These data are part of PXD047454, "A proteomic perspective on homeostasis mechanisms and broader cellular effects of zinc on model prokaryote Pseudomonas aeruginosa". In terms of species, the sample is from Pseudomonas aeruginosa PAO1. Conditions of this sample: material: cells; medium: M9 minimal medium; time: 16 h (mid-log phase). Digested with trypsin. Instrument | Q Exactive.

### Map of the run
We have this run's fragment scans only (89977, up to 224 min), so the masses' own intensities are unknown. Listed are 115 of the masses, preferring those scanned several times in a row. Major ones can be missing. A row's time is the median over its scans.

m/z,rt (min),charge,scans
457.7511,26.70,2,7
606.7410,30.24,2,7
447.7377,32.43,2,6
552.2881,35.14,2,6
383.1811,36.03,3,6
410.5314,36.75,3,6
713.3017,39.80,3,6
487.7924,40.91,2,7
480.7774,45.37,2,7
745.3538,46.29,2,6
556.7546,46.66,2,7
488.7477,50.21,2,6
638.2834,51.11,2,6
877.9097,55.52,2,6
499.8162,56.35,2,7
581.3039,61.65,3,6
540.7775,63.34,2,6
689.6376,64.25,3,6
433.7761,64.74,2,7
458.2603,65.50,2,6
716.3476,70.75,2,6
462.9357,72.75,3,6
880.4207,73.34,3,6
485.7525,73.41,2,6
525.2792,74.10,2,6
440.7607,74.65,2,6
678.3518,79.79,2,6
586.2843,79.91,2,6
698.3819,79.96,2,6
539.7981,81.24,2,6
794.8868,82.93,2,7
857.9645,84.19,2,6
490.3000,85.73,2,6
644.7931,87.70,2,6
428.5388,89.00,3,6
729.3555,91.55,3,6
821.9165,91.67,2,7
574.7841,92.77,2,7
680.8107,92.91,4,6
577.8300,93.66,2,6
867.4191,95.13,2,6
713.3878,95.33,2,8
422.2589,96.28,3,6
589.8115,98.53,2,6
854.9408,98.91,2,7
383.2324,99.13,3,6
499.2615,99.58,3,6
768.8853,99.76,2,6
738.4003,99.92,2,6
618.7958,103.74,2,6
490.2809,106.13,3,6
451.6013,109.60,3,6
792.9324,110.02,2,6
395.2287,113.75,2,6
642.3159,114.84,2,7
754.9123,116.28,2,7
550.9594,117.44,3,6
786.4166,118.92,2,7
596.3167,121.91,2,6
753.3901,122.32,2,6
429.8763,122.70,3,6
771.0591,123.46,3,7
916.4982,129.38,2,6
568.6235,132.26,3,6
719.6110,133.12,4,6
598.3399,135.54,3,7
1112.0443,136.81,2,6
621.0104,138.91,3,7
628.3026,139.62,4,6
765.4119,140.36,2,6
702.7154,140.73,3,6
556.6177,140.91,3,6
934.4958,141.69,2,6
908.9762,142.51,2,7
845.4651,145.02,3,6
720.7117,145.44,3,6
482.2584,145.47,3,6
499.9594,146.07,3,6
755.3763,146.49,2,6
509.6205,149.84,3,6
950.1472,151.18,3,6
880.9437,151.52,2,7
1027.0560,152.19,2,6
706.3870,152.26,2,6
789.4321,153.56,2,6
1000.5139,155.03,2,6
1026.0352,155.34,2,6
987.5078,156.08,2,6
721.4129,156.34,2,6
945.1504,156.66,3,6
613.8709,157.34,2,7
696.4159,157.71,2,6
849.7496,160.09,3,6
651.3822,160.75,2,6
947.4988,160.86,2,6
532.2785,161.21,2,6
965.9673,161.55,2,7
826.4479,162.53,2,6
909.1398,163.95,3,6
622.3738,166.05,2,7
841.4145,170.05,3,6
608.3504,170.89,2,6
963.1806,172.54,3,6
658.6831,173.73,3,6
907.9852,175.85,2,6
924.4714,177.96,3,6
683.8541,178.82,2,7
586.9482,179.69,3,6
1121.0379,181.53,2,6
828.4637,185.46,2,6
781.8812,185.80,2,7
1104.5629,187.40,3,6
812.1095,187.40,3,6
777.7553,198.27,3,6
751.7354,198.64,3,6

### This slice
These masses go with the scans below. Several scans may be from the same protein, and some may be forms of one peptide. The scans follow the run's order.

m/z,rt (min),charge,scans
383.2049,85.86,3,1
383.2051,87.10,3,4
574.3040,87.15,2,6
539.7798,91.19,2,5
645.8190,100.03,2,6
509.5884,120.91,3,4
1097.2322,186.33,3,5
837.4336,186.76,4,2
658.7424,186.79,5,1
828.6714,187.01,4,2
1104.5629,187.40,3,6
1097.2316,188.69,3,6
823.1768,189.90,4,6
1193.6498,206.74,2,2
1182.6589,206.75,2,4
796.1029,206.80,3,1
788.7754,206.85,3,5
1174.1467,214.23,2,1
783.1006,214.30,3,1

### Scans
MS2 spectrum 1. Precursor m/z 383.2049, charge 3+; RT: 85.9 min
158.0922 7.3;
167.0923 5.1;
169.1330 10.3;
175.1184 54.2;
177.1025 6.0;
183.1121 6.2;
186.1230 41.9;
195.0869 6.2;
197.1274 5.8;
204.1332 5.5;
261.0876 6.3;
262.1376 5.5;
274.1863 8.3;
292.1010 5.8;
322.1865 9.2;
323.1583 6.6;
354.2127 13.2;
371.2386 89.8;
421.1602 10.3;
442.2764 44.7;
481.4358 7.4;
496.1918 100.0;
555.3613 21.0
What each peak is: [(175.1184, "y1 +R"), (274.1863, "y2 +V"), (371.2386, "y3 +P"), (186.1230, "y3²⁺"), (442.2764, "y4 +A"), (555.3613, "y5 +L"), (496.1918, "b4"), (158.0922, "y1-NH3"), (354.2127, "y3-NH3"), (421.1602, "b3-H2O"), (169.1330, "internal PV-CO"), (197.1274, "internal PV")]
Likeliest peptide: HWDGPLAPVR
Confidence: very strong, 99%
Could also be: n/a
Protein: Probable glyceraldehyde-3-phosphate dehydrogenase (PA2323, Q9I1F5)

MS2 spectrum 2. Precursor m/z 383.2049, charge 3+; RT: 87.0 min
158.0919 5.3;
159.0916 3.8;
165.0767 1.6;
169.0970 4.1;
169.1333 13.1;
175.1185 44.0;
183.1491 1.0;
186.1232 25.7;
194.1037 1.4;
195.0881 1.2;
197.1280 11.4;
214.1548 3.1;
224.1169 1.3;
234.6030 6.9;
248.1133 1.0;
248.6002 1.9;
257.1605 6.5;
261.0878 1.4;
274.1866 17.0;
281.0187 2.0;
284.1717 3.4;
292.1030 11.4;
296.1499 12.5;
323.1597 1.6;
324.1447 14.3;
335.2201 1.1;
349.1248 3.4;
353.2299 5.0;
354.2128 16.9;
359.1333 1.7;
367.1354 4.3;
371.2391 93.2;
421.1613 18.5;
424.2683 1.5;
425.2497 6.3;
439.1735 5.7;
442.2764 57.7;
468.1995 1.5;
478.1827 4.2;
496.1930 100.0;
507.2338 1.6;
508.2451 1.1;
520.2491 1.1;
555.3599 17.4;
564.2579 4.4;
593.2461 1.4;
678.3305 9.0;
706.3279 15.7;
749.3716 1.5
Same precursor as scan 1. Shared peaks include that scan's b4, y1, y2, y3, y3²⁺, y4 and y5.
What each peak is: [(175.1185, "y1 +R"), (274.1866, "y2 +V"), (371.2391, "y3 +P"), (186.1232, "y3²⁺"), (442.2764, "y4 +A"), (555.3599, "y5 +L"), (324.1447, "b2 +HW"), (439.1735, "b3 +D"), (496.1930, "b4 +G"), (248.6002, "b4²⁺"), (593.2461, "b5 +P"), (706.3279, "b6 +L"), (158.0919, "y1-NH3"), (257.1605, "y2-NH3"), (353.2299, "y3-H2O"), (354.2128, "y3-NH3"), (424.2683, "y4-H2O"), (425.2497, "y4-NH3"), (421.1613, "b3-H2O"), (478.1827, "b4-H2O"), (296.1499, "a2"), (468.1995, "a4"), (678.3305, "a6"), (169.0970, "internal AP"), (169.1333, "internal PV-CO"), (197.1280, "internal PV"), (359.1333, "internal WDG"), (159.0916, "immonium W")]
Likeliest peptide: HWDGPLAPVR
Confidence: very strong, 99%
Could also be: n/a
Protein: Probable glyceraldehyde-3-phosphate dehydrogenase (PA2323, Q9I1F5)

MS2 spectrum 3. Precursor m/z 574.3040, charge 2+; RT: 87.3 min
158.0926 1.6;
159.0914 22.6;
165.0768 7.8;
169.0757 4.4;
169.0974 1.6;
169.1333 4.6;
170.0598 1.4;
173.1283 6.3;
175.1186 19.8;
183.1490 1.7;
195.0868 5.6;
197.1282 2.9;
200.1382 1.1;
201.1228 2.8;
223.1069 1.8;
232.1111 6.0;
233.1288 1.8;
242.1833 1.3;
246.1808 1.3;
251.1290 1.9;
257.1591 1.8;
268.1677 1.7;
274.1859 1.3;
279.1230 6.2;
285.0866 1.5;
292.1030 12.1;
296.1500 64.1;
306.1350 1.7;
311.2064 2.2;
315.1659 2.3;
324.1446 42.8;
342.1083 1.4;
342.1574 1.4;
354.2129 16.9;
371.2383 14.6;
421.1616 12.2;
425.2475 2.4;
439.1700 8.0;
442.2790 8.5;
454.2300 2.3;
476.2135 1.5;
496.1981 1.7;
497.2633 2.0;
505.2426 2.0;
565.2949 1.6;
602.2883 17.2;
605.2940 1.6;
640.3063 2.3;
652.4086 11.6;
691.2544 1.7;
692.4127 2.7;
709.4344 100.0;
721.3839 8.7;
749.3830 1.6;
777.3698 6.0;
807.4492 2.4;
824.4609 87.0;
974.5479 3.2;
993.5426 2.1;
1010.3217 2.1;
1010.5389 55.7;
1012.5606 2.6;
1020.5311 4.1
The same neutral mass as scan 1, in a different charge state. Recurring here: that scan's b4, y1, y2, y3 and y4.
What each peak is: [(175.1186, "y1 +R"), (274.1859, "y2 +V"), (371.2383, "y3 +P"), (442.2790, "y4 +A"), (652.4086, "y6 +PL"), (709.4344, "y7 +G"), (824.4609, "y8 +D"), (1010.5389, "y9 +W"), (324.1446, "b2 +HW"), (439.1700, "b3 +D"), (496.1981, "b4 +G"), (777.3698, "b7 +PLA"), (158.0926, "y1-NH3"), (257.1591, "y2-NH3"), (354.2129, "y3-NH3"), (425.2475, "y4-NH3"), (692.4127, "y7-NH3"), (807.4492, "y8-NH3"), (497.2633, "y9-NH3²⁺"), (306.1350, "b2-H2O"), (421.1616, "b3-H2O"), (296.1500, "a2"), (565.2949, "p-H2O²⁺"), (169.0974, "internal AP"), (169.1333, "internal PV-CO"), (197.1282, "internal PV"), (159.0914, "immonium W")]
Likeliest peptide: HWDGPLAPVR
Confidence: very strong, 99%
Could also be: n/a
Protein: Probable glyceraldehyde-3-phosphate dehydrogenase (PA2323, Q9I1F5)

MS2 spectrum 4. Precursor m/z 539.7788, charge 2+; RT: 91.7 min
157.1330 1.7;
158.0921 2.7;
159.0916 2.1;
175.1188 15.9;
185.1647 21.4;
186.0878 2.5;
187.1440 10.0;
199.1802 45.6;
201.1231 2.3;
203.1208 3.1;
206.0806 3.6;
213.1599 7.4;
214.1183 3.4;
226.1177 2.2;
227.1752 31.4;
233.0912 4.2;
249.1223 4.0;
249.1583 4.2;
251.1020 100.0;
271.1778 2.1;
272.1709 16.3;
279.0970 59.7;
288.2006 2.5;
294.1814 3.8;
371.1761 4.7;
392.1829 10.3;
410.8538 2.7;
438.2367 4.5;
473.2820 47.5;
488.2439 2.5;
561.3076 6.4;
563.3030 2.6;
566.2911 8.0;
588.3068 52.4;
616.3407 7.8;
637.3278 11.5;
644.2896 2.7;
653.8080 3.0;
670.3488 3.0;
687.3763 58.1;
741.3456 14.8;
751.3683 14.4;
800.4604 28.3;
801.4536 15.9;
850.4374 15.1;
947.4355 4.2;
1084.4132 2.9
What each peak is: [(175.1188, "y1 +R"), (288.2006, "y2 +L"), (473.2820, "y4 +GQ"), (588.3068, "y5 +D"), (687.3763, "y6 +V"), (800.4604, "y7 +L"), (279.0970, "b2 +DY"), (392.1829, "b3 +L"), (158.0921, "y1-NH3"), (271.1778, "y2-NH3"), (670.3488, "y6-NH3"), (251.1020, "a2"), (185.1647, "internal LV-CO"), (186.0878, "internal GQ"), (213.1599, "internal LV")]
Likeliest peptide: DYLVDGQLR
Confidence: very strong, 99%
Could also be: n/a
Protein: Probable glyceraldehyde-3-phosphate dehydrogenase (PA2323, Q9I1F5)
Looks chimeric with: LLVNAGAGSFK (2+, m/z 538.81): b2 227.1752, y2 294.1814, y4 438.2367, y6 566.2911, y7 637.3278, y8 751.3683, y9 850.4374

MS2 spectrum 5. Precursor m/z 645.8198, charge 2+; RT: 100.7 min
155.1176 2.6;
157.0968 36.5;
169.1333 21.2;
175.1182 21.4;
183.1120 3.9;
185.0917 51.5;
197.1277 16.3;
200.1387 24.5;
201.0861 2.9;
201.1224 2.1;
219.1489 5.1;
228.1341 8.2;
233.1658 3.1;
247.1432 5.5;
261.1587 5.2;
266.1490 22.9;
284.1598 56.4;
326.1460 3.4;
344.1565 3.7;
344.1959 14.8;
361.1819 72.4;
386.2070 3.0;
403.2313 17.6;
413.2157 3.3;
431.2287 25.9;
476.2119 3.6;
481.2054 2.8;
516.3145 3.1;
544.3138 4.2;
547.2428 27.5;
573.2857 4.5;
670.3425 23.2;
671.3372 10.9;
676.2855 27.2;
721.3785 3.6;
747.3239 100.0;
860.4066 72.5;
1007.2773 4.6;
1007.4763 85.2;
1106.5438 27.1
What each peak is: [(175.1182, "y1 +R"), (361.1819, "y3 +GE"), (476.2119, "y4 +D"), (547.2428, "y5 +A"), (676.2855, "y6 +E"), (747.3239, "y7 +A"), (860.4066, "y8 +L"), (1007.4763, "y9 +F"), (1106.5438, "y10 +V"), (185.0917, "b2 +SP"), (284.1598, "b3 +V"), (431.2287, "b4 +F"), (544.3138, "b5 +L"), (344.1565, "y3-NH3"), (266.1490, "b3-H2O"), (413.2157, "b4-H2O"), (157.0968, "a2"), (403.2313, "a4"), (516.3145, "a5"), (169.1333, "internal PV-CO"), (197.1277, "internal PV"), (201.0861, "internal AE"), (219.1489, "internal VF-CO"), (233.1658, "internal FL-CO"), (247.1432, "internal VF"), (261.1587, "internal FL"), (344.1959, "internal PVF")]
Likeliest peptide: SPVFLAEADGER
Confidence: very strong, 99%
Could also be: n/a
Protein: Probable glyceraldehyde-3-phosphate dehydrogenase (PA2323, Q9I1F5)

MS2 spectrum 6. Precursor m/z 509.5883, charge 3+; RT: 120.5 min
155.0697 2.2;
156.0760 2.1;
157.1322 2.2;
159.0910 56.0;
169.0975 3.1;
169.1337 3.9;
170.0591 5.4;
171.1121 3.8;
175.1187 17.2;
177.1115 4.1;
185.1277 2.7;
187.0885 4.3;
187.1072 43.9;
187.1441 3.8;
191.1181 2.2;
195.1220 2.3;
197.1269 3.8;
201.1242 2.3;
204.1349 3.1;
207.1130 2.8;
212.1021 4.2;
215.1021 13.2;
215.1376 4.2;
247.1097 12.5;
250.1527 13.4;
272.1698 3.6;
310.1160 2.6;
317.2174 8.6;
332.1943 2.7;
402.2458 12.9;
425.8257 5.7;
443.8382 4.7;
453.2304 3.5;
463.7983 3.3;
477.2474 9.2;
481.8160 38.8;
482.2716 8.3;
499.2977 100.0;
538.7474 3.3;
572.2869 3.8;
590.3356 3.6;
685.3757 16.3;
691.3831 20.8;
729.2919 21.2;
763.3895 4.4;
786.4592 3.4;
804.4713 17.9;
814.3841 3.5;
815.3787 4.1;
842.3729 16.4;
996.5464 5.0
What each peak is: [(175.1187, "y1 +R"), (402.2458, "y3 +NL"), (499.2977, "y4 +P"), (250.1527, "y4²⁺"), (685.3757, "y5 +W"), (729.2919, "b7"), (842.3729, "b8 +L"), (482.2716, "y4-NH3"), (207.1130, "a2"), (814.3841, "a8"), (171.1121, "internal GL"), (212.1021, "internal PN"), (310.1160, "internal DHG"), (159.0910, "immonium W")]
Likeliest peptide: AYDHGQGLWPNLR
Confidence: strong, 90%
Could also be: n/a
Protein: Probable glyceraldehyde-3-phosphate dehydrogenase (PA2323, Q9I1F5)
Looks chimeric with: DVLTIC(+57.02)LGK (2+, m/z 509.78): y2 204.1349, b2 215.1021, y3 317.2174, y4 477.2474, y5 590.3356, y6 691.3831

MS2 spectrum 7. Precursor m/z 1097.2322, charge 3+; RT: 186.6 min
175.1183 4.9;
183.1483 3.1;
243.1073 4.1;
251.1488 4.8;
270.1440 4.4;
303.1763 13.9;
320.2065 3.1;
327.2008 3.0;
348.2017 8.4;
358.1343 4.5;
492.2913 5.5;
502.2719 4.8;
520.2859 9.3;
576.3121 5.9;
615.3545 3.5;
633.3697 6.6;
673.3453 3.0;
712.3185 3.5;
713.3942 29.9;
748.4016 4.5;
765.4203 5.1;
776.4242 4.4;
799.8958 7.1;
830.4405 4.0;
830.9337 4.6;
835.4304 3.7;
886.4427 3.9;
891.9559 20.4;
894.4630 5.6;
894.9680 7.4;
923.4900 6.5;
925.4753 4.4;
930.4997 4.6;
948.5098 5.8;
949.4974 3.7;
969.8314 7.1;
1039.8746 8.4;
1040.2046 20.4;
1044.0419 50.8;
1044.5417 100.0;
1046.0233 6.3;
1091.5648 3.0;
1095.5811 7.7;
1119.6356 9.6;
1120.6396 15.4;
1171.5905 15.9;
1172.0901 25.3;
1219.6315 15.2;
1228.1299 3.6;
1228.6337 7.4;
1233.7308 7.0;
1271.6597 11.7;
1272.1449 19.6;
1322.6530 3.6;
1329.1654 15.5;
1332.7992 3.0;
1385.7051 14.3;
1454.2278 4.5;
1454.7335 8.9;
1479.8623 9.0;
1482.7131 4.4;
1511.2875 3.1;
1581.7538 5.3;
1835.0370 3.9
What each peak is: [(175.1183, "y1 +R"), (303.1763, "y2 +Q"), (713.3942, "y6"), (925.4753, "y8 +PD"), (799.8958, "y13²⁺"), (891.9559, "y15²⁺ +AI"), (1171.5905, "y20²⁺"), (1228.1299, "y21²⁺ +L"), (1271.6597, "y22²⁺ +S"), (1329.1654, "y23²⁺ +D"), (1385.7051, "y24²⁺ +L"), (1454.2278, "y25²⁺ +H"), (1039.8746, "y27³⁺ +PL"), (270.1440, "b3 +TAP"), (520.2859, "b5 +LH"), (633.3697, "b6 +L"), (748.4016, "b7 +D"), (835.4304, "b8 +S"), (948.5098, "b9 +L"), (1095.5811, "b10 +F"), (894.9680, "b17²⁺"), (1581.7538, "y13-NH3"), (1219.6315, "y21-NH3²⁺"), (502.2719, "b5-H2O"), (615.3545, "b6-H2O"), (930.4997, "b9-H2O"), (492.2913, "a5"), (1091.5648, "p-NH3³⁺"), (348.2017, "internal PLH"), (576.3121, "internal PLHLD"), (1040.2046, "y27³⁺ M+1"), (1172.0901, "y20²⁺ M+1"), (1228.6337, "y21²⁺ M+1"), (1454.7335, "y25²⁺ M+1")]
Likeliest peptide: TAPLHLDSLFPSLDAIPEQYRPDAPIEQR
Confidence: very strong, 99%
Could also be: n/a
Protein: Probable glyceraldehyde-3-phosphate dehydrogenase (PA2323, Q9I1F5)

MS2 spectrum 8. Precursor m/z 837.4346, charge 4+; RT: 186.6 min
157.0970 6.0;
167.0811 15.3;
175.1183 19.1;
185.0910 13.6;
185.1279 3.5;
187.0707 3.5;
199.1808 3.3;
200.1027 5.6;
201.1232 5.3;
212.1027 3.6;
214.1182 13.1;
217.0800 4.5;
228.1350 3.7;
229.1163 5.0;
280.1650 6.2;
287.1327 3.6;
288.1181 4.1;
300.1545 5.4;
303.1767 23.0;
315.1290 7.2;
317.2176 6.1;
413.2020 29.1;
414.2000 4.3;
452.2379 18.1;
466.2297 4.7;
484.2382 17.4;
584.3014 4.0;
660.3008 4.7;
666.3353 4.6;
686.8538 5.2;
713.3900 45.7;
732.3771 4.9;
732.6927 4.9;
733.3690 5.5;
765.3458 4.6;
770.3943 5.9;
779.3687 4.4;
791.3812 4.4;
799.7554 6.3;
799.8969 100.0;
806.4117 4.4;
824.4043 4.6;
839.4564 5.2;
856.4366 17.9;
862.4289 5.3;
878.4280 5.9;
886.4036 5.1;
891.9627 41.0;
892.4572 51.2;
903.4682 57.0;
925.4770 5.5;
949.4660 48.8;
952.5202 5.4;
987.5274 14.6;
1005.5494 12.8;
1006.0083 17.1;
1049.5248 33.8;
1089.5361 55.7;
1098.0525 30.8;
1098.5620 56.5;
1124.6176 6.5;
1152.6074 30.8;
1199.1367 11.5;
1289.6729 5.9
Relative to scan 7, the neutral mass is about 57.03 Da heavier. The peaks in common include scan 7's y1, y2, y6, y8, y13²⁺ and y15²⁺. Moved by the same mass: that scan's b8 to 892.4572, b9 to 1005.5494, b10 to 1152.6074.
What each peak is: [(175.1183, "y1 +R"), (303.1767, "y2 +Q"), (713.3900, "y6"), (925.4770, "y8 +PD"), (686.8538, "y11²⁺ +QYR"), (799.8969, "y13²⁺ +PE"), (856.4366, "y14²⁺ +I"), (891.9627, "y15²⁺ +A"), (949.4660, "y16²⁺ +D"), (1006.0083, "y17²⁺ +L"), (1049.5248, "y18²⁺ +S"), (1098.0525, "y19²⁺ +P"), (732.3771, "y19³⁺"), (892.4572, "b8"), (1005.5494, "b9 +L"), (1152.6074, "b10 +F"), (791.3812, "y13-NH3²⁺"), (1089.5361, "y19-NH3²⁺"), (987.5274, "b9-H2O"), (157.0970, "internal PS-CO"), (167.0811, "internal PS-H2O"), (185.0910, "internal PS"), (185.1279, "internal AI"), (187.0707, "internal DA"), (201.1232, "internal SL"), (229.1163, "internal LD"), (300.1545, "internal LDA"), (413.2020, "internal PSLD"), (484.2382, "internal PSLDA"), (1098.5620, "y19²⁺ M+1")]
Likeliest peptide: TAPLH(+57.02)LDSLFPSLDAIPEQYRPDAPIEQR
Confidence: weak, 50%
Could also be: (+57.02)-TAPLHLDSLFPSLDAIPEQYRPDAPIEQR, very weak, 15%
Protein: Probable glyceraldehyde-3-phosphate dehydrogenase (PA2323, Q9I1F5), if the peptide is right

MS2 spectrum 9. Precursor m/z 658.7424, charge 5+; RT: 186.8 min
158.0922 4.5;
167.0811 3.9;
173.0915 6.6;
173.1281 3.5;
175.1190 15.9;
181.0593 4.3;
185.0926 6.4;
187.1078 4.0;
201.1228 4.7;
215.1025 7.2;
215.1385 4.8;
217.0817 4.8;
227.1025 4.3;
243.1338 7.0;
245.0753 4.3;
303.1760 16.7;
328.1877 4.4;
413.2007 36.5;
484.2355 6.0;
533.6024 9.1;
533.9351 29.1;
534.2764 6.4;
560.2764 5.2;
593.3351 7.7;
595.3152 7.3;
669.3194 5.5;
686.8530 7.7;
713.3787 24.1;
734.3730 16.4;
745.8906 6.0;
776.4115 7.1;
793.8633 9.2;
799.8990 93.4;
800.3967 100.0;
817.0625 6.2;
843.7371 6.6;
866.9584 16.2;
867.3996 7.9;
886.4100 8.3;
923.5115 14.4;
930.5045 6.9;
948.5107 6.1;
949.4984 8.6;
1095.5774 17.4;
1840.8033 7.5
The same neutral mass as scan 7, at another charge and at about the same time. The peaks in common include that scan's b9, b10, y1, y2 and y13²⁺.
What each peak is: [(175.1190, "y1 +R"), (303.1760, "y2 +Q"), (686.8530, "y11²⁺"), (799.8990, "y13²⁺ +PE"), (533.6024, "y13³⁺"), (173.0915, "b2 +TA"), (948.5107, "b9"), (1095.5774, "b10 +F"), (158.0922, "y1-NH3"), (930.5045, "b9-H2O"), (413.2007, "internal PSLD"), (484.2355, "internal PSLDA"), (800.3967, "y13²⁺ M+1")]
Likeliest peptide: TAPLHLDSLFPSLDAIPEQYRPDAPIEQR
Confidence: strong, 90%
Could also be: n/a
Protein: Probable glyceraldehyde-3-phosphate dehydrogenase (PA2323, Q9I1F5)

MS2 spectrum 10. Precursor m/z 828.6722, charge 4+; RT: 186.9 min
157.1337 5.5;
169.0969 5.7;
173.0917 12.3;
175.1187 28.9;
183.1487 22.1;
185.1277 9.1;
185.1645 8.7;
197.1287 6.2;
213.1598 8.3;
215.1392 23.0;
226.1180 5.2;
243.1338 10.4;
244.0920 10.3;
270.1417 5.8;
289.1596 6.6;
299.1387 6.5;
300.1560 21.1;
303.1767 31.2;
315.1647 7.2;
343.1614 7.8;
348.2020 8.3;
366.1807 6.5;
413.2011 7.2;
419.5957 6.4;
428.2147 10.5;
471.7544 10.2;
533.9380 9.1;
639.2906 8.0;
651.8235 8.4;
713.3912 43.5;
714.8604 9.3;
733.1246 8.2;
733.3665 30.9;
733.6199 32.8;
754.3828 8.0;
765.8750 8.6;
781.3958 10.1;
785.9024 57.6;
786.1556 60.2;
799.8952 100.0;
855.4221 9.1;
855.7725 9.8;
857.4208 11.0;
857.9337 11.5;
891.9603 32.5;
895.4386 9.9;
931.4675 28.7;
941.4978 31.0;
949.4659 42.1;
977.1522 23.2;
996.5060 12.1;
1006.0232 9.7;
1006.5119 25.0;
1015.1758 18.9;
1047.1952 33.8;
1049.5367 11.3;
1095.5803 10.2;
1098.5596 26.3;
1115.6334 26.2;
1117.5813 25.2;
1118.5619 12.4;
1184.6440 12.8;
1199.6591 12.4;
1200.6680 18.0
Relative to scan 9, the neutral mass is about 21.98 Da heavier. Recurring here: that scan's b2, y1, y2 and y13²⁺.
What each peak is: [(175.1187, "y1 +R"), (303.1767, "y2 +Q"), (713.3912, "y6"), (799.8952, "y13²⁺"), (891.9603, "y15²⁺ +AI"), (949.4659, "y16²⁺ +D"), (1006.0232, "y17²⁺ +L"), (1049.5367, "y18²⁺ +S"), (781.3958, "y20³⁺ +FP"), (931.4675, "y24³⁺"), (977.1522, "y25³⁺ +H"), (1047.1952, "y27³⁺ +PL"), (173.0917, "b2 +TA"), (270.1417, "b3 +P"), (857.4208, "b8"), (300.1560, "internal LDA"), (348.2020, "internal PLH"), (413.2011, "internal PSLD")]
Likeliest peptide: TAPLHLDSLFPSLDAIPEQYRPDAPIEQR with a sodium ion in place of a proton (+21.982 Da); the site is not settled
Confidence: strong, 90%
Could also be: n/a
Protein: Probable glyceraldehyde-3-phosphate dehydrogenase (PA2323, Q9I1F5)

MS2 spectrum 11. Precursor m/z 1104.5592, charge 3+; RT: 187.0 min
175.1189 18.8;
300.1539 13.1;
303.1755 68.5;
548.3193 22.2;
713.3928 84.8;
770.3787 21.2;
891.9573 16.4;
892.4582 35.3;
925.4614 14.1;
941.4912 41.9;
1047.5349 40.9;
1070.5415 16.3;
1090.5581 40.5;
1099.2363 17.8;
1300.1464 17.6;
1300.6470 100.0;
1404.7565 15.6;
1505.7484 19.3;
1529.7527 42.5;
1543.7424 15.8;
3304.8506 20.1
What each peak is: [(175.1189, "y1 +R"), (303.1755, "y2 +Q"), (713.3928, "y6"), (925.4614, "y8 +PD"), (891.9573, "y15²⁺"), (770.3787, "b7"), (1529.7527, "b14"), (1300.1464, "b23²⁺"), (300.1539, "internal LDA")]
Likeliest peptide: TAPLHLDSLFPSLDAIPEQYRPDAPIEQR with a sodium ion in place of a proton (+21.982 Da); the site is not settled
Confidence: weak, 40%
Could also be: n/a
Protein: Probable glyceraldehyde-3-phosphate dehydrogenase (PA2323, Q9I1F5), if the peptide is right

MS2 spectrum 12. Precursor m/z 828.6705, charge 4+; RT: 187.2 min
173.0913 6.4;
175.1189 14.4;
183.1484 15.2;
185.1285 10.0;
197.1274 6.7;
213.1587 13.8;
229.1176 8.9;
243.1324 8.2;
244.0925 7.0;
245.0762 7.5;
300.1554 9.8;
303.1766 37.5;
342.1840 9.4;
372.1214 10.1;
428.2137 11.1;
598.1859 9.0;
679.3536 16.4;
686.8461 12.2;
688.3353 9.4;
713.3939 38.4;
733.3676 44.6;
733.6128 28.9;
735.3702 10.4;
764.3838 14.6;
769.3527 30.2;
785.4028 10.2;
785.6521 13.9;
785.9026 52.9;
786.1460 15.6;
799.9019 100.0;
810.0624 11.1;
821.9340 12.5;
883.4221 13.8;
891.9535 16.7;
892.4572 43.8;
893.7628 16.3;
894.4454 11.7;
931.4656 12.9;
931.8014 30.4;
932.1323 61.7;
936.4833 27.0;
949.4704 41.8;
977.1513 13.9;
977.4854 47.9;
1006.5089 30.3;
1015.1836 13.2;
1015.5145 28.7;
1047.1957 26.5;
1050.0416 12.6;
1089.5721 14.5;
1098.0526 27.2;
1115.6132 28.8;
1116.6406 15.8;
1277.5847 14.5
What each peak is: [(175.1189, "y1 +R"), (303.1766, "y2 +Q"), (713.3939, "y6"), (686.8461, "y11²⁺"), (799.9019, "y13²⁺ +PE"), (891.9535, "y15²⁺ +AI"), (949.4704, "y16²⁺ +D"), (1098.0526, "y19²⁺ +PSL"), (893.7628, "y23³⁺"), (931.4656, "y24³⁺ +L"), (977.1513, "y25³⁺ +H"), (1047.1957, "y27³⁺ +PL"), (785.6521, "y27⁴⁺"), (173.0913, "b2 +TA"), (300.1554, "internal LDA"), (931.8014, "y24³⁺ M+1"), (932.1323, "y24³⁺ M+2")]
Likeliest peptide: TAPLHLDSLFPSLDAIPEQYRPDAPIEQR and a sodium ion in place of a proton (+21.982 Da), position not fixed by the fragments
Confidence: weak, 40%
Could also be: n/a
Protein: Probable glyceraldehyde-3-phosphate dehydrogenase (PA2323, Q9I1F5), if the peptide is right

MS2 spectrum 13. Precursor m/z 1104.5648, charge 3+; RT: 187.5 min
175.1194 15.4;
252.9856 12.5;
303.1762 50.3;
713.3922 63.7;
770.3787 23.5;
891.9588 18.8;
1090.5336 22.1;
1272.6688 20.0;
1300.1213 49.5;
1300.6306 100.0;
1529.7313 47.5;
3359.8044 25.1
What each peak is: [(175.1194, "y1 +R"), (303.1762, "y2 +Q"), (713.3922, "y6"), (891.9588, "y15²⁺"), (770.3787, "b7")]
Likeliest peptide: TAPLHLDSLFPSLDAIPEQYRPDAPIEQR + a sodium ion in place of a proton (+21.982 Da) (site open)
Confidence: weak, 40%
Could also be: n/a
Protein: Probable glyceraldehyde-3-phosphate dehydrogenase (PA2323, Q9I1F5), if the peptide is right

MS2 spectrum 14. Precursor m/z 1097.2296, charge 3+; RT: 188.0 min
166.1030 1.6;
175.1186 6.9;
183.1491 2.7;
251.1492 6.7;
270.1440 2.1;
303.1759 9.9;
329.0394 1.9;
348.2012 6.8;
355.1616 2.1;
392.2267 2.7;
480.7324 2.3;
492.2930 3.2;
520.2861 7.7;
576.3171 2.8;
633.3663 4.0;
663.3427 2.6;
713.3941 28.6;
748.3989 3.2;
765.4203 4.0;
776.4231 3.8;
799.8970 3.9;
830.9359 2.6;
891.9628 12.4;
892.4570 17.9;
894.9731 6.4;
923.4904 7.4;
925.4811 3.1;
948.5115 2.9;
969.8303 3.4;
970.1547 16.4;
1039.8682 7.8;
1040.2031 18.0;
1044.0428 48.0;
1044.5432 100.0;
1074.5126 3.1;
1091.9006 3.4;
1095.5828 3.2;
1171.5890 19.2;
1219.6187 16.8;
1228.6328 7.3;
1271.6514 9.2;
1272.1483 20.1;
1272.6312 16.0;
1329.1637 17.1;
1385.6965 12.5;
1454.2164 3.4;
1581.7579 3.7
Same precursor as scan 7. The peaks in common include scan 7's y13²⁺, y15²⁺, y20²⁺, y22²⁺, y23²⁺, y24²⁺, y25²⁺ and y27³⁺.
What each peak is: [(175.1186, "y1 +R"), (303.1759, "y2 +Q"), (713.3941, "y6"), (925.4811, "y8 +PD"), (799.8970, "y13²⁺"), (891.9628, "y15²⁺ +AI"), (1171.5890, "y20²⁺"), (1271.6514, "y22²⁺ +SL"), (1329.1637, "y23²⁺ +D"), (1385.6965, "y24²⁺ +L"), (1454.2164, "y25²⁺ +H"), (1039.8682, "y27³⁺ +PL"), (270.1440, "b3 +TAP"), (520.2861, "b5 +LH"), (633.3663, "b6 +L"), (748.3989, "b7 +D"), (948.5115, "b9 +SL"), (1095.5828, "b10 +F"), (894.9731, "b17²⁺"), (348.2012, "y6-H2O²⁺"), (1581.7579, "y13-NH3"), (1219.6187, "y21-NH3²⁺"), (492.2930, "a5"), (355.1616, "internal PEQ"), (663.3427, "internal PLHLDS"), (892.4570, "y15²⁺ M+1"), (1040.2031, "y27³⁺ M+1"), (1272.1483, "y22²⁺ M+1")]
Likeliest peptide: TAPLHLDSLFPSLDAIPEQYRPDAPIEQR
Confidence: very strong, 99%
Could also be: n/a
Protein: Probable glyceraldehyde-3-phosphate dehydrogenase (PA2323, Q9I1F5)

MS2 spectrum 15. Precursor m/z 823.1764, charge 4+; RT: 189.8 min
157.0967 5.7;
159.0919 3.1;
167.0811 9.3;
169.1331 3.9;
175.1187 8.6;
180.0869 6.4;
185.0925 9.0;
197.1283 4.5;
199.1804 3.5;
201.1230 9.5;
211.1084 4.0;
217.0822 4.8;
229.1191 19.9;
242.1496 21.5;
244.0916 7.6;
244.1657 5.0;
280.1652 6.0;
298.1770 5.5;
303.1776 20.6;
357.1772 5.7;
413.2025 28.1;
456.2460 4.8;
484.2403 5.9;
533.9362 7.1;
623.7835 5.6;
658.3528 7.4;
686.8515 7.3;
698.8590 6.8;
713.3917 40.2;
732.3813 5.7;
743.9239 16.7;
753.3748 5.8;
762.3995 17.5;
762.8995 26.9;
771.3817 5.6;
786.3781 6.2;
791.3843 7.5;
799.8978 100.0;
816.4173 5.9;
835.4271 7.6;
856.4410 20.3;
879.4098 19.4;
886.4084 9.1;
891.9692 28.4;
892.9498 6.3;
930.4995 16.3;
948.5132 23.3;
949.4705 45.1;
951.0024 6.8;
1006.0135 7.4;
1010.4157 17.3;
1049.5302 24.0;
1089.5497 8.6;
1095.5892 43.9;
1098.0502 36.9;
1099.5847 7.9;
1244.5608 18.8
Same neutral mass as scan 9, at another charge, but 3 min later. Recurring here: that scan's b9, b10, y1, y2, y11²⁺ and y13²⁺.
What each peak is: [(175.1187, "y1 +R"), (303.1776, "y2 +Q"), (713.3917, "y6"), (686.8515, "y11²⁺"), (799.8978, "y13²⁺ +PE"), (856.4410, "y14²⁺ +I"), (949.4705, "y16²⁺ +DA"), (1006.0135, "y17²⁺ +L"), (1049.5302, "y18²⁺ +S"), (1098.0502, "y19²⁺ +P"), (732.3813, "y19³⁺"), (835.4271, "b8"), (948.5132, "b9 +L"), (1095.5892, "b10 +F"), (791.3843, "y13-NH3²⁺"), (1089.5497, "y19-NH3²⁺"), (930.4995, "b9-H2O"), (242.1496, "a3"), (157.0967, "internal PS-CO"), (167.0811, "internal PS-H2O"), (185.0925, "internal PS"), (201.1230, "internal SL"), (229.1191, "internal LD"), (280.1652, "internal PSL-H2O"), (298.1770, "internal PSL"), (413.2025, "internal PSLD"), (484.2403, "internal PSLDA"), (771.3817, "internal PEQYRP")]
Likeliest peptide: TAPLHLDSLFPSLDAIPEQYRPDAPIEQR
Confidence: strong, 90%
Could also be: n/a
Protein: Probable glyceraldehyde-3-phosphate dehydrogenase (PA2323, Q9I1F5)

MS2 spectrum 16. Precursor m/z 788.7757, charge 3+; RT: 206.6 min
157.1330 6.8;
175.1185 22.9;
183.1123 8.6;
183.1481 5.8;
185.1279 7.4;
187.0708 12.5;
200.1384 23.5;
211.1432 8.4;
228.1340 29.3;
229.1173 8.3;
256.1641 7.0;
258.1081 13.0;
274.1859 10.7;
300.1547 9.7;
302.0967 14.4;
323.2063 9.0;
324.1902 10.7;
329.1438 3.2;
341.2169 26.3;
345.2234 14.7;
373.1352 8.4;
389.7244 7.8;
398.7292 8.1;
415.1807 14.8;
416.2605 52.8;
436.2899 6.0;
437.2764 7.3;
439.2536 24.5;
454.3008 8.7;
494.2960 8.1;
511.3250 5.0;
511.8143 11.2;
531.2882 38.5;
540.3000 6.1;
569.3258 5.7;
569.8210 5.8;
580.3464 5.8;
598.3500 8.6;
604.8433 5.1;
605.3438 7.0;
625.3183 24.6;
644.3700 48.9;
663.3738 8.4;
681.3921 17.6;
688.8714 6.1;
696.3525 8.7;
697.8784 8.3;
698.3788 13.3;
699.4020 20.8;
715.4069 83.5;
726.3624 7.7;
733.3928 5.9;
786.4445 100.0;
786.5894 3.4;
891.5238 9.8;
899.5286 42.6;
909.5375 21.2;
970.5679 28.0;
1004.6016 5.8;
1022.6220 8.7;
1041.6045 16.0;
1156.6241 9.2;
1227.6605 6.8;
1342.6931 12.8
What each peak is: [(175.1185, "y1 +R"), (274.1859, "y2 +V"), (345.2234, "y3 +A"), (416.2605, "y4 +A"), (531.2882, "y5 +D"), (644.3700, "y6 +L"), (715.4069, "y7 +A"), (786.4445, "y8 +A"), (899.5286, "y9 +L"), (970.5679, "y10 +A"), (1041.6045, "y11 +A"), (1156.6241, "y12 +D"), (1227.6605, "y13 +A"), (1342.6931, "y14 +D"), (228.1340, "b2 +QV"), (341.2169, "b3 +I"), (454.3008, "b4 +L"), (511.3250, "b5 +G"), (598.3500, "b6 +S"), (699.4020, "b7 +T"), (909.5375, "b9 +PL"), (1022.6220, "b10 +L"), (698.3788, "y7-NH3"), (323.2063, "b3-H2O"), (324.1902, "b3-NH3"), (436.2899, "b4-H2O"), (437.2764, "b4-NH3"), (494.2960, "b5-NH3"), (580.3464, "b6-H2O"), (681.3921, "b7-H2O"), (891.5238, "b9-H2O"), (1004.6016, "b10-H2O"), (200.1384, "a2"), (157.1330, "internal AL-CO"), (183.1481, "internal PL-CO"), (185.1279, "internal AL"), (187.0708, "internal DA"), (211.1432, "internal PL"), (229.1173, "internal LD"), (256.1641, "internal AAL"), (258.1081, "internal ADA"), (300.1547, "internal LDA"), (302.0967, "internal DAD"), (329.1438, "internal ADAA"), (373.1352, "internal DADA"), (415.1807, "internal LDAD"), (439.2536, "internal PLLD"), (625.3183, "internal PLLDAD")]
Likeliest peptide: QVILGSTPLLDADAALAALDAAVR
Confidence: very strong, 99%
Could also be: n/a
Protein: Probable glyceraldehyde-3-phosphate dehydrogenase (PA2323, Q9I1F5)

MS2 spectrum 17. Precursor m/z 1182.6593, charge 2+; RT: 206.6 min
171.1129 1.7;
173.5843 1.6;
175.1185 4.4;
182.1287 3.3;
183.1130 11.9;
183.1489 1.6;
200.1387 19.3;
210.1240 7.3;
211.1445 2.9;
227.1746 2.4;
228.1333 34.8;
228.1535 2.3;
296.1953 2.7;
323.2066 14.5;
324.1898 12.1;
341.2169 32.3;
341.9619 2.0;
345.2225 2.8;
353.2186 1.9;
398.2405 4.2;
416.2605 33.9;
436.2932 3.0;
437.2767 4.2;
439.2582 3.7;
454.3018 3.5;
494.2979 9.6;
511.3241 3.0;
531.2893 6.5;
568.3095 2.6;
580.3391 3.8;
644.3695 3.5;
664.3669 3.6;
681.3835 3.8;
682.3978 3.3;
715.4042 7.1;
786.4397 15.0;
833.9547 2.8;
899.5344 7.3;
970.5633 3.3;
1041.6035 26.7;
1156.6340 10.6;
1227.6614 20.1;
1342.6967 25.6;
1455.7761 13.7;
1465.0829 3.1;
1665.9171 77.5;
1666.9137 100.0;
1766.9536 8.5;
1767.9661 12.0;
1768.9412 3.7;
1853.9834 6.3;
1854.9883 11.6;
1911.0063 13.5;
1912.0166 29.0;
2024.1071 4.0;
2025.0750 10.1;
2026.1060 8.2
Same neutral mass as scan 16, at another charge and at about the same time. Recurring here: that scan's y7, y8, y9, y10, y11, y12, y13 and y14.
What each peak is: [(175.1185, "y1 +R"), (345.2225, "y3 +AV"), (416.2605, "y4 +A"), (531.2893, "y5 +D"), (644.3695, "y6 +L"), (715.4042, "y7 +A"), (786.4397, "y8 +A"), (899.5344, "y9 +L"), (970.5633, "y10 +A"), (1041.6035, "y11 +A"), (1156.6340, "y12 +D"), (1227.6614, "y13 +A"), (1342.6967, "y14 +D"), (1455.7761, "y15 +L"), (1665.9171, "y17 +PL"), (1766.9536, "y18 +T"), (1853.9834, "y19 +S"), (1911.0063, "y20 +G"), (2024.1071, "y21 +L"), (228.1333, "b2 +QV"), (341.2169, "b3 +I"), (454.3018, "b4 +L"), (511.3241, "b5 +G"), (210.1240, "b2-H2O"), (323.2066, "b3-H2O"), (324.1898, "b3-NH3"), (436.2932, "b4-H2O"), (437.2767, "b4-NH3"), (494.2979, "b5-NH3"), (580.3391, "b6-H2O"), (681.3835, "b7-H2O"), (200.1387, "a2"), (171.1129, "internal LG"), (183.1489, "internal PL-CO"), (211.1445, "internal PL"), (227.1746, "internal IL"), (1666.9137, "y17 M+1"), (1767.9661, "y18 M+1"), (1854.9883, "y19 M+1"), (1912.0166, "y20 M+1")]
Likeliest peptide: QVILGSTPLLDADAALAALDAAVR
Confidence: very strong, 99%
Could also be: n/a
Protein: Probable glyceraldehyde-3-phosphate dehydrogenase (PA2323, Q9I1F5)

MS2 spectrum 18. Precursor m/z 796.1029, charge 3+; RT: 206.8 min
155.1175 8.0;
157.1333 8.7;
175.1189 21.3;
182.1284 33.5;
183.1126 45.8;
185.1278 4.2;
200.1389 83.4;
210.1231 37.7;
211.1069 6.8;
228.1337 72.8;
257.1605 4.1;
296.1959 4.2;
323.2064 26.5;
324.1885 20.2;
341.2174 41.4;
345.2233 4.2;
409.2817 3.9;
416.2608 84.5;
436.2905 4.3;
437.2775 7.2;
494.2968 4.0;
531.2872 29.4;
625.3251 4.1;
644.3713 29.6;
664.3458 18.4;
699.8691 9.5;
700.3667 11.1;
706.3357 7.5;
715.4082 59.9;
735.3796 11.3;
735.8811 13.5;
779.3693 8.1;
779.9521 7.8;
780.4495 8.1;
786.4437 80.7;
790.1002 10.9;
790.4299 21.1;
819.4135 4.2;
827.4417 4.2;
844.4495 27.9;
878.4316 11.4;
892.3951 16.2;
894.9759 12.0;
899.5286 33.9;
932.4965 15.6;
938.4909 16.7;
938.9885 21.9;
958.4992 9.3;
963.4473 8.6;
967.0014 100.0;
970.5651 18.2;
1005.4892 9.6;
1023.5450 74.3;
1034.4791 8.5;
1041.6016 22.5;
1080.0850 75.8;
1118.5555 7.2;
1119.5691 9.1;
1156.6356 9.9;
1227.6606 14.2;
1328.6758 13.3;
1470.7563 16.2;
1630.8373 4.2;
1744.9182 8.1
Against scan 16, this peptide measures about 21.98 Da heavier. Recurring here: scan 16's y6, y7, y8, y9, y10, y11, y12 and y13.
What each peak is: [(175.1189, "y1 +R"), (345.2233, "y3 +AV"), (416.2608, "y4 +A"), (531.2872, "y5 +D"), (644.3713, "y6 +L"), (715.4082, "y7 +A"), (786.4437, "y8 +A"), (899.5286, "y9 +L"), (970.5651, "y10 +A"), (1041.6016, "y11 +A"), (1156.6356, "y12 +D"), (1227.6606, "y13 +A"), (844.4495, "y17²⁺"), (894.9759, "y18²⁺ +T"), (938.4909, "y19²⁺ +S"), (967.0014, "y20²⁺ +G"), (1023.5450, "y21²⁺ +L"), (1080.0850, "y22²⁺ +I"), (228.1337, "b2 +QV"), (341.2174, "b3 +I"), (257.1605, "y2-NH3"), (210.1231, "b2-H2O"), (211.1069, "b2-NH3"), (323.2064, "b3-H2O"), (324.1885, "b3-NH3"), (436.2905, "b4-H2O"), (437.2775, "b4-NH3"), (494.2968, "b5-NH3"), (1328.6758, "b13-NH3"), (200.1389, "a2"), (790.1002, "p-H2O³⁺"), (790.4299, "p-NH3³⁺"), (157.1333, "internal AL-CO"), (185.1278, "internal AL"), (938.9885, "y19²⁺ M+1")]
Likeliest peptide: QVILGSTPLLDADAALAALDAAVR plus a sodium ion in place of a proton (+21.982 Da), site not determined
Confidence: strong, 90%
Could also be: n/a
Protein: Probable glyceraldehyde-3-phosphate dehydrogenase (PA2323, Q9I1F5)

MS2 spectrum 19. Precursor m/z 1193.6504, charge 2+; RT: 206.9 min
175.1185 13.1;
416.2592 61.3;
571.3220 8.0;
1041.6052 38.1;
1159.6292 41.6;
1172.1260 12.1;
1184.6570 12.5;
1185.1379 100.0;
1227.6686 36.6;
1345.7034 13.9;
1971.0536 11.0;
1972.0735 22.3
What each peak is: [(175.1185, "y1 +R"), (416.2592, "y4 +AAV"), (1041.6052, "y11"), (1227.6686, "y13 +AD"), (1159.6292, "b11"), (1345.7034, "b13 +AD"), (1971.0536, "b20"), (1184.6570, "p-H2O²⁺"), (1185.1379, "p-NH3²⁺"), (1972.0735, "b20 M+1")]
Likeliest peptide: QVILGSTPLLDADAALAALDAAVR, carrying a sodium ion in place of a proton (+21.982 Da) at an undetermined site
Confidence: weak, 40%
Could also be: n/a
Protein: Probable glyceraldehyde-3-phosphate dehydrogenase (PA2323, Q9I1F5), if the peptide is right

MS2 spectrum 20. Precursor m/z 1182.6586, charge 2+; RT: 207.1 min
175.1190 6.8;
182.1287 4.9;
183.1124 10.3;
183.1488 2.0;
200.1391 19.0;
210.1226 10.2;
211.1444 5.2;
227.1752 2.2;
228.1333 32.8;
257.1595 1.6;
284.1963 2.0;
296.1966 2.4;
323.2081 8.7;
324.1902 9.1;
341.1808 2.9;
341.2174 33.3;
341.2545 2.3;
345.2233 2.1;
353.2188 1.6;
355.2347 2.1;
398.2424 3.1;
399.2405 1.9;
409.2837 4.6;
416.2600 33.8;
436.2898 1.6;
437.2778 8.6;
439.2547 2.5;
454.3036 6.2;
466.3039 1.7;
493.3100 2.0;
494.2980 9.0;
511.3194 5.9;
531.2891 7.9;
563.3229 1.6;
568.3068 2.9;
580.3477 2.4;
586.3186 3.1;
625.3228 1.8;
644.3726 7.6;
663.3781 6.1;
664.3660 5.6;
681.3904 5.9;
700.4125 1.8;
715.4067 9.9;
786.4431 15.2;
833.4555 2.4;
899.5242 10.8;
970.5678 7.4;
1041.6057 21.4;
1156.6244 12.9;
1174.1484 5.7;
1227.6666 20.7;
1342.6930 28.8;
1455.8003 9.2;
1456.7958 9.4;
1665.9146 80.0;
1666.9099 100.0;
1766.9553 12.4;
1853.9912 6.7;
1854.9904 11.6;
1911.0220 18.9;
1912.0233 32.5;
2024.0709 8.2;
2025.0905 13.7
The same precursor as scan 17. The peaks in common include that scan's y13, y14, y15, y17, y18, y19, y20 and y21.
What each peak is: [(175.1190, "y1 +R"), (345.2233, "y3 +AV"), (416.2600, "y4 +A"), (531.2891, "y5 +D"), (644.3726, "y6 +L"), (715.4067, "y7 +A"), (786.4431, "y8 +A"), (899.5242, "y9 +L"), (970.5678, "y10 +A"), (1041.6057, "y11 +A"), (1156.6244, "y12 +D"), (1227.6666, "y13 +A"), (1342.6930, "y14 +D"), (1455.8003, "y15 +L"), (1665.9146, "y17 +PL"), (833.4555, "y17²⁺"), (1766.9553, "y18 +T"), (1853.9912, "y19 +S"), (1911.0220, "y20 +G"), (2024.0709, "y21 +L"), (228.1333, "b2 +QV"), (341.2174, "b3 +I"), (454.3036, "b4 +L"), (511.3194, "b5 +G"), (257.1595, "y2-NH3"), (399.2405, "y4-NH3"), (210.1226, "b2-H2O"), (323.2081, "b3-H2O"), (324.1902, "b3-NH3"), (436.2898, "b4-H2O"), (437.2778, "b4-NH3"), (493.3100, "b5-H2O"), (494.2980, "b5-NH3"), (580.3477, "b6-H2O"), (681.3904, "b7-H2O"), (200.1391, "a2"), (1174.1484, "p-NH3²⁺"), (183.1488, "internal PL-CO"), (211.1444, "internal PL"), (227.1752, "internal IL"), (284.1963, "internal ILG"), (439.2547, "internal PLLD"), (1456.7958, "y15 M+1"), (1666.9099, "y17 M+1"), (1854.9904, "y19 M+1"), (1912.0233, "y20 M+1"), (2025.0905, "y21 M+1")]
Likeliest peptide: QVILGSTPLLDADAALAALDAAVR
Confidence: very strong, 99%
Could also be: n/a
Protein: Probable glyceraldehyde-3-phosphate dehydrogenase (PA2323, Q9I1F5)

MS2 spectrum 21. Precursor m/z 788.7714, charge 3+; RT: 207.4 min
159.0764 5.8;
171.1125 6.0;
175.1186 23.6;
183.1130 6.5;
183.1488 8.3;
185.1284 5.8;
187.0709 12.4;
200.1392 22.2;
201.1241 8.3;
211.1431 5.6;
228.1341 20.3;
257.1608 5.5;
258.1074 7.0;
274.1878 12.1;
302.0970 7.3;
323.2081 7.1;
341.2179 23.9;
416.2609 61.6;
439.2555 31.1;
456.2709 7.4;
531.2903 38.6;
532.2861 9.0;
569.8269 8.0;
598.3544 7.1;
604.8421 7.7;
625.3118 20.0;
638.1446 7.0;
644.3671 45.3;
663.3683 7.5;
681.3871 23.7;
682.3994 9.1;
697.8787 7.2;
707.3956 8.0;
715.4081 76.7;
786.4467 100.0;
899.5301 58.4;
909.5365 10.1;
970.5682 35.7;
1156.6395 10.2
The same neutral mass as scan 20, in a different charge state and at about the same time. The peaks in common include scan 20's y4, y5, y6, y7, y8, y9, y10 and y12.
What each peak is: [(175.1186, "y1 +R"), (274.1878, "y2 +V"), (416.2609, "y4 +AA"), (531.2903, "y5 +D"), (644.3671, "y6 +L"), (715.4081, "y7 +A"), (786.4467, "y8 +A"), (899.5301, "y9 +L"), (970.5682, "y10 +A"), (1156.6395, "y12 +DA"), (228.1341, "b2 +QV"), (341.2179, "b3 +I"), (598.3544, "b6 +LGS"), (909.5365, "b9 +TPL"), (257.1608, "y2-NH3"), (323.2081, "b3-H2O"), (681.3871, "b7-H2O"), (200.1392, "a2"), (159.0764, "internal DA-CO"), (171.1125, "internal LG"), (183.1488, "internal PL-CO"), (185.1284, "internal AL"), (187.0709, "internal DA"), (211.1431, "internal PL"), (258.1074, "internal ADA"), (302.0970, "internal DAD"), (439.2555, "internal PLLD")]
Likeliest peptide: QVILGSTPLLDADAALAALDAAVR
Confidence: strong, 90%
Could also be: n/a
Protein: Probable glyceraldehyde-3-phosphate dehydrogenase (PA2323, Q9I1F5)

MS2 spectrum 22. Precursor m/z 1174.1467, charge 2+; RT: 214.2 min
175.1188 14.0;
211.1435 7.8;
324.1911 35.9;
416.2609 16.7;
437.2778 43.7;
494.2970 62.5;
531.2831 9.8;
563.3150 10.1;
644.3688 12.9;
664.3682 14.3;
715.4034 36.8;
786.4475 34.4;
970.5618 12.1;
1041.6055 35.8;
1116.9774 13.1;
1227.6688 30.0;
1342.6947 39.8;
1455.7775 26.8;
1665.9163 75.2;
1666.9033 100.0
Against scan 21, the neutral mass is about 17.01 Da lighter. Recurring here: that scan's y1, y4, y5, y6, y7, y8 and y10.
What each peak is: [(175.1188, "y1 +R"), (416.2609, "y4 +AAV"), (531.2831, "y5 +D"), (644.3688, "y6 +L"), (715.4034, "y7 +A"), (786.4475, "y8 +A"), (970.5618, "y10 +AL"), (1041.6055, "y11 +A"), (1227.6688, "y13 +AD"), (1342.6947, "y14 +D"), (1455.7775, "y15 +L"), (1665.9163, "y17 +PL"), (324.1911, "b3 +(-17.03)-QVI"), (437.2778, "b4 +L"), (494.2970, "b5 +G"), (563.3150, "b6-H2O"), (664.3682, "b7-H2O"), (211.1435, "internal PL")]
Likeliest peptide: (-17.03)-QVILGSTPLLDADAALAALDAAVR
Confidence: very strong, 99%
Could also be: n/a
Protein: Probable glyceraldehyde-3-phosphate dehydrogenase (PA2323, Q9I1F5)

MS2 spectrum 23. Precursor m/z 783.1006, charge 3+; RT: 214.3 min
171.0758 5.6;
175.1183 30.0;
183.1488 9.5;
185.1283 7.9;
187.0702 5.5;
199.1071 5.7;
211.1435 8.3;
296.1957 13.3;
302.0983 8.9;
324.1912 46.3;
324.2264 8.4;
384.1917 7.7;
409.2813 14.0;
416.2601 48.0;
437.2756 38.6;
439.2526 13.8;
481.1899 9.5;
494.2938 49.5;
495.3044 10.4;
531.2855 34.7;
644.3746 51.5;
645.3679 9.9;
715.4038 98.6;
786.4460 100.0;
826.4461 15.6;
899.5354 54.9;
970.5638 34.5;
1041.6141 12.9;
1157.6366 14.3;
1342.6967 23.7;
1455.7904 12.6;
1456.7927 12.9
The same neutral mass as scan 22, in a different charge state and at about the same time. Recurring here: scan 22's y5, y6, y7, y8, y10, y11, y14 and y15.
What each peak is: [(175.1183, "y1 +R"), (416.2601, "y4 +AAV"), (531.2855, "y5 +D"), (644.3746, "y6 +L"), (715.4038, "y7 +A"), (786.4460, "y8 +A"), (899.5354, "y9 +L"), (970.5638, "y10 +A"), (1041.6141, "y11 +A"), (1342.6967, "y14 +DAD"), (1455.7904, "y15 +L"), (324.1912, "b3 +(-17.03)-QVI"), (437.2756, "b4 +L"), (494.2938, "b5 +G"), (296.1957, "a3"), (409.2813, "a4"), (183.1488, "internal PL-CO"), (185.1283, "internal AL"), (187.0702, "internal DA"), (199.1071, "internal TP"), (211.1435, "internal PL"), (302.0983, "internal DAD"), (324.2264, "internal PLL"), (439.2526, "internal PLLD"), (1456.7927, "y15 M+1")]
Likeliest peptide: (-17.03)-QVILGSTPLLDADAALAALDAAVR
Confidence: very strong, 99%
Could also be: n/a
Protein: Probable glyceraldehyde-3-phosphate dehydrogenase (PA2323, Q9I1F5)

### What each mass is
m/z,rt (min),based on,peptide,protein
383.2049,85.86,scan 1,HWDGPLAPVR,Probable glyceraldehyde-3-phosphate dehydrogenase (Q9I1F5)
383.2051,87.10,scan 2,HWDGPLAPVR,Probable glyceraldehyde-3-phosphate dehydrogenase (Q9I1F5)
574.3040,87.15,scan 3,HWDGPLAPVR,Probable glyceraldehyde-3-phosphate dehydrogenase (Q9I1F5)
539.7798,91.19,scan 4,DYLVDGQLR,Probable glyceraldehyde-3-phosphate dehydrogenase (Q9I1F5)
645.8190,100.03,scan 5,SPVFLAEADGER,Probable glyceraldehyde-3-phosphate dehydrogenase (Q9I1F5)
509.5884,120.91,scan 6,AYDHGQGLWPNLR,Probable glyceraldehyde-3-phosphate dehydrogenase (Q9I1F5)
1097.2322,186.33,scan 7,TAPLHLDSLFPSLDAIPEQYRPDAPIEQR,Probable glyceraldehyde-3-phosphate dehydrogenase (Q9I1F5)
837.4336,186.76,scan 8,TAPLH(+57.02)LDSLFPSLDAIPEQYRPDAPIEQR (uncertain),"Probable glyceraldehyde-3-phosphate dehydrogenase (Q9I1F5), if the peptide is right"
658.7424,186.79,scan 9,TAPLHLDSLFPSLDAIPEQYRPDAPIEQR,Probable glyceraldehyde-3-phosphate dehydrogenase (Q9I1F5)
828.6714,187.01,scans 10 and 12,TAPLHLDSLFPSLDAIPEQYRPDAPIEQR + a sodium ion in place of a proton (+21.982 Da) (site open),Probable glyceraldehyde-3-phosphate dehydrogenase (Q9I1F5)
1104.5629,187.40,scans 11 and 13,TAPLHLDSLFPSLDAIPEQYRPDAPIEQR with a sodium ion in place of a proton (+21.982 Da); the site is not settled (only a guess),"Probable glyceraldehyde-3-phosphate dehydrogenase (Q9I1F5), if the peptide is right"
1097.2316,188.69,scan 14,TAPLHLDSLFPSLDAIPEQYRPDAPIEQR,Probable glyceraldehyde-3-phosphate dehydrogenase (Q9I1F5)
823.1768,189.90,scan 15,TAPLHLDSLFPSLDAIPEQYRPDAPIEQR,Probable glyceraldehyde-3-phosphate dehydrogenase (Q9I1F5)
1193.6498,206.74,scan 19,"QVILGSTPLLDADAALAALDAAVR, carrying a sodium ion in place of a proton (+21.982 Da) at an undetermined site (only a guess)","Probable glyceraldehyde-3-phosphate dehydrogenase (Q9I1F5), if the peptide is right"
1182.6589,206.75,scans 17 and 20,QVILGSTPLLDADAALAALDAAVR,Probable glyceraldehyde-3-phosphate dehydrogenase (Q9I1F5)
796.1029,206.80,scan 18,"QVILGSTPLLDADAALAALDAAVR plus a sodium ion in place of a proton (+21.982 Da), site not determined",Probable glyceraldehyde-3-phosphate dehydrogenase (Q9I1F5)
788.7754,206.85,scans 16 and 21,QVILGSTPLLDADAALAALDAAVR,Probable glyceraldehyde-3-phosphate dehydrogenase (Q9I1F5)
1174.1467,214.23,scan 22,(-17.03)-QVILGSTPLLDADAALAALDAAVR,Probable glyceraldehyde-3-phosphate dehydrogenase (Q9I1F5)
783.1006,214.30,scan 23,(-17.03)-QVILGSTPLLDADAALAALDAAVR,Probable glyceraldehyde-3-phosphate dehydrogenase (Q9I1F5)

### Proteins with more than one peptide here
- Scans 1, 2, 3, 4, 5, 6, 7, 9, 10, 14, 15, 16, 17, 18, 20, 21, 22 and 23: 6 peptides of Probable glyceraldehyde-3-phosphate dehydrogenase (PA2323, Q9I1F5). These scans cover residues 2-98 of its 541 residues. Scans 8, 11, 12, 13 and 19 may belong here too.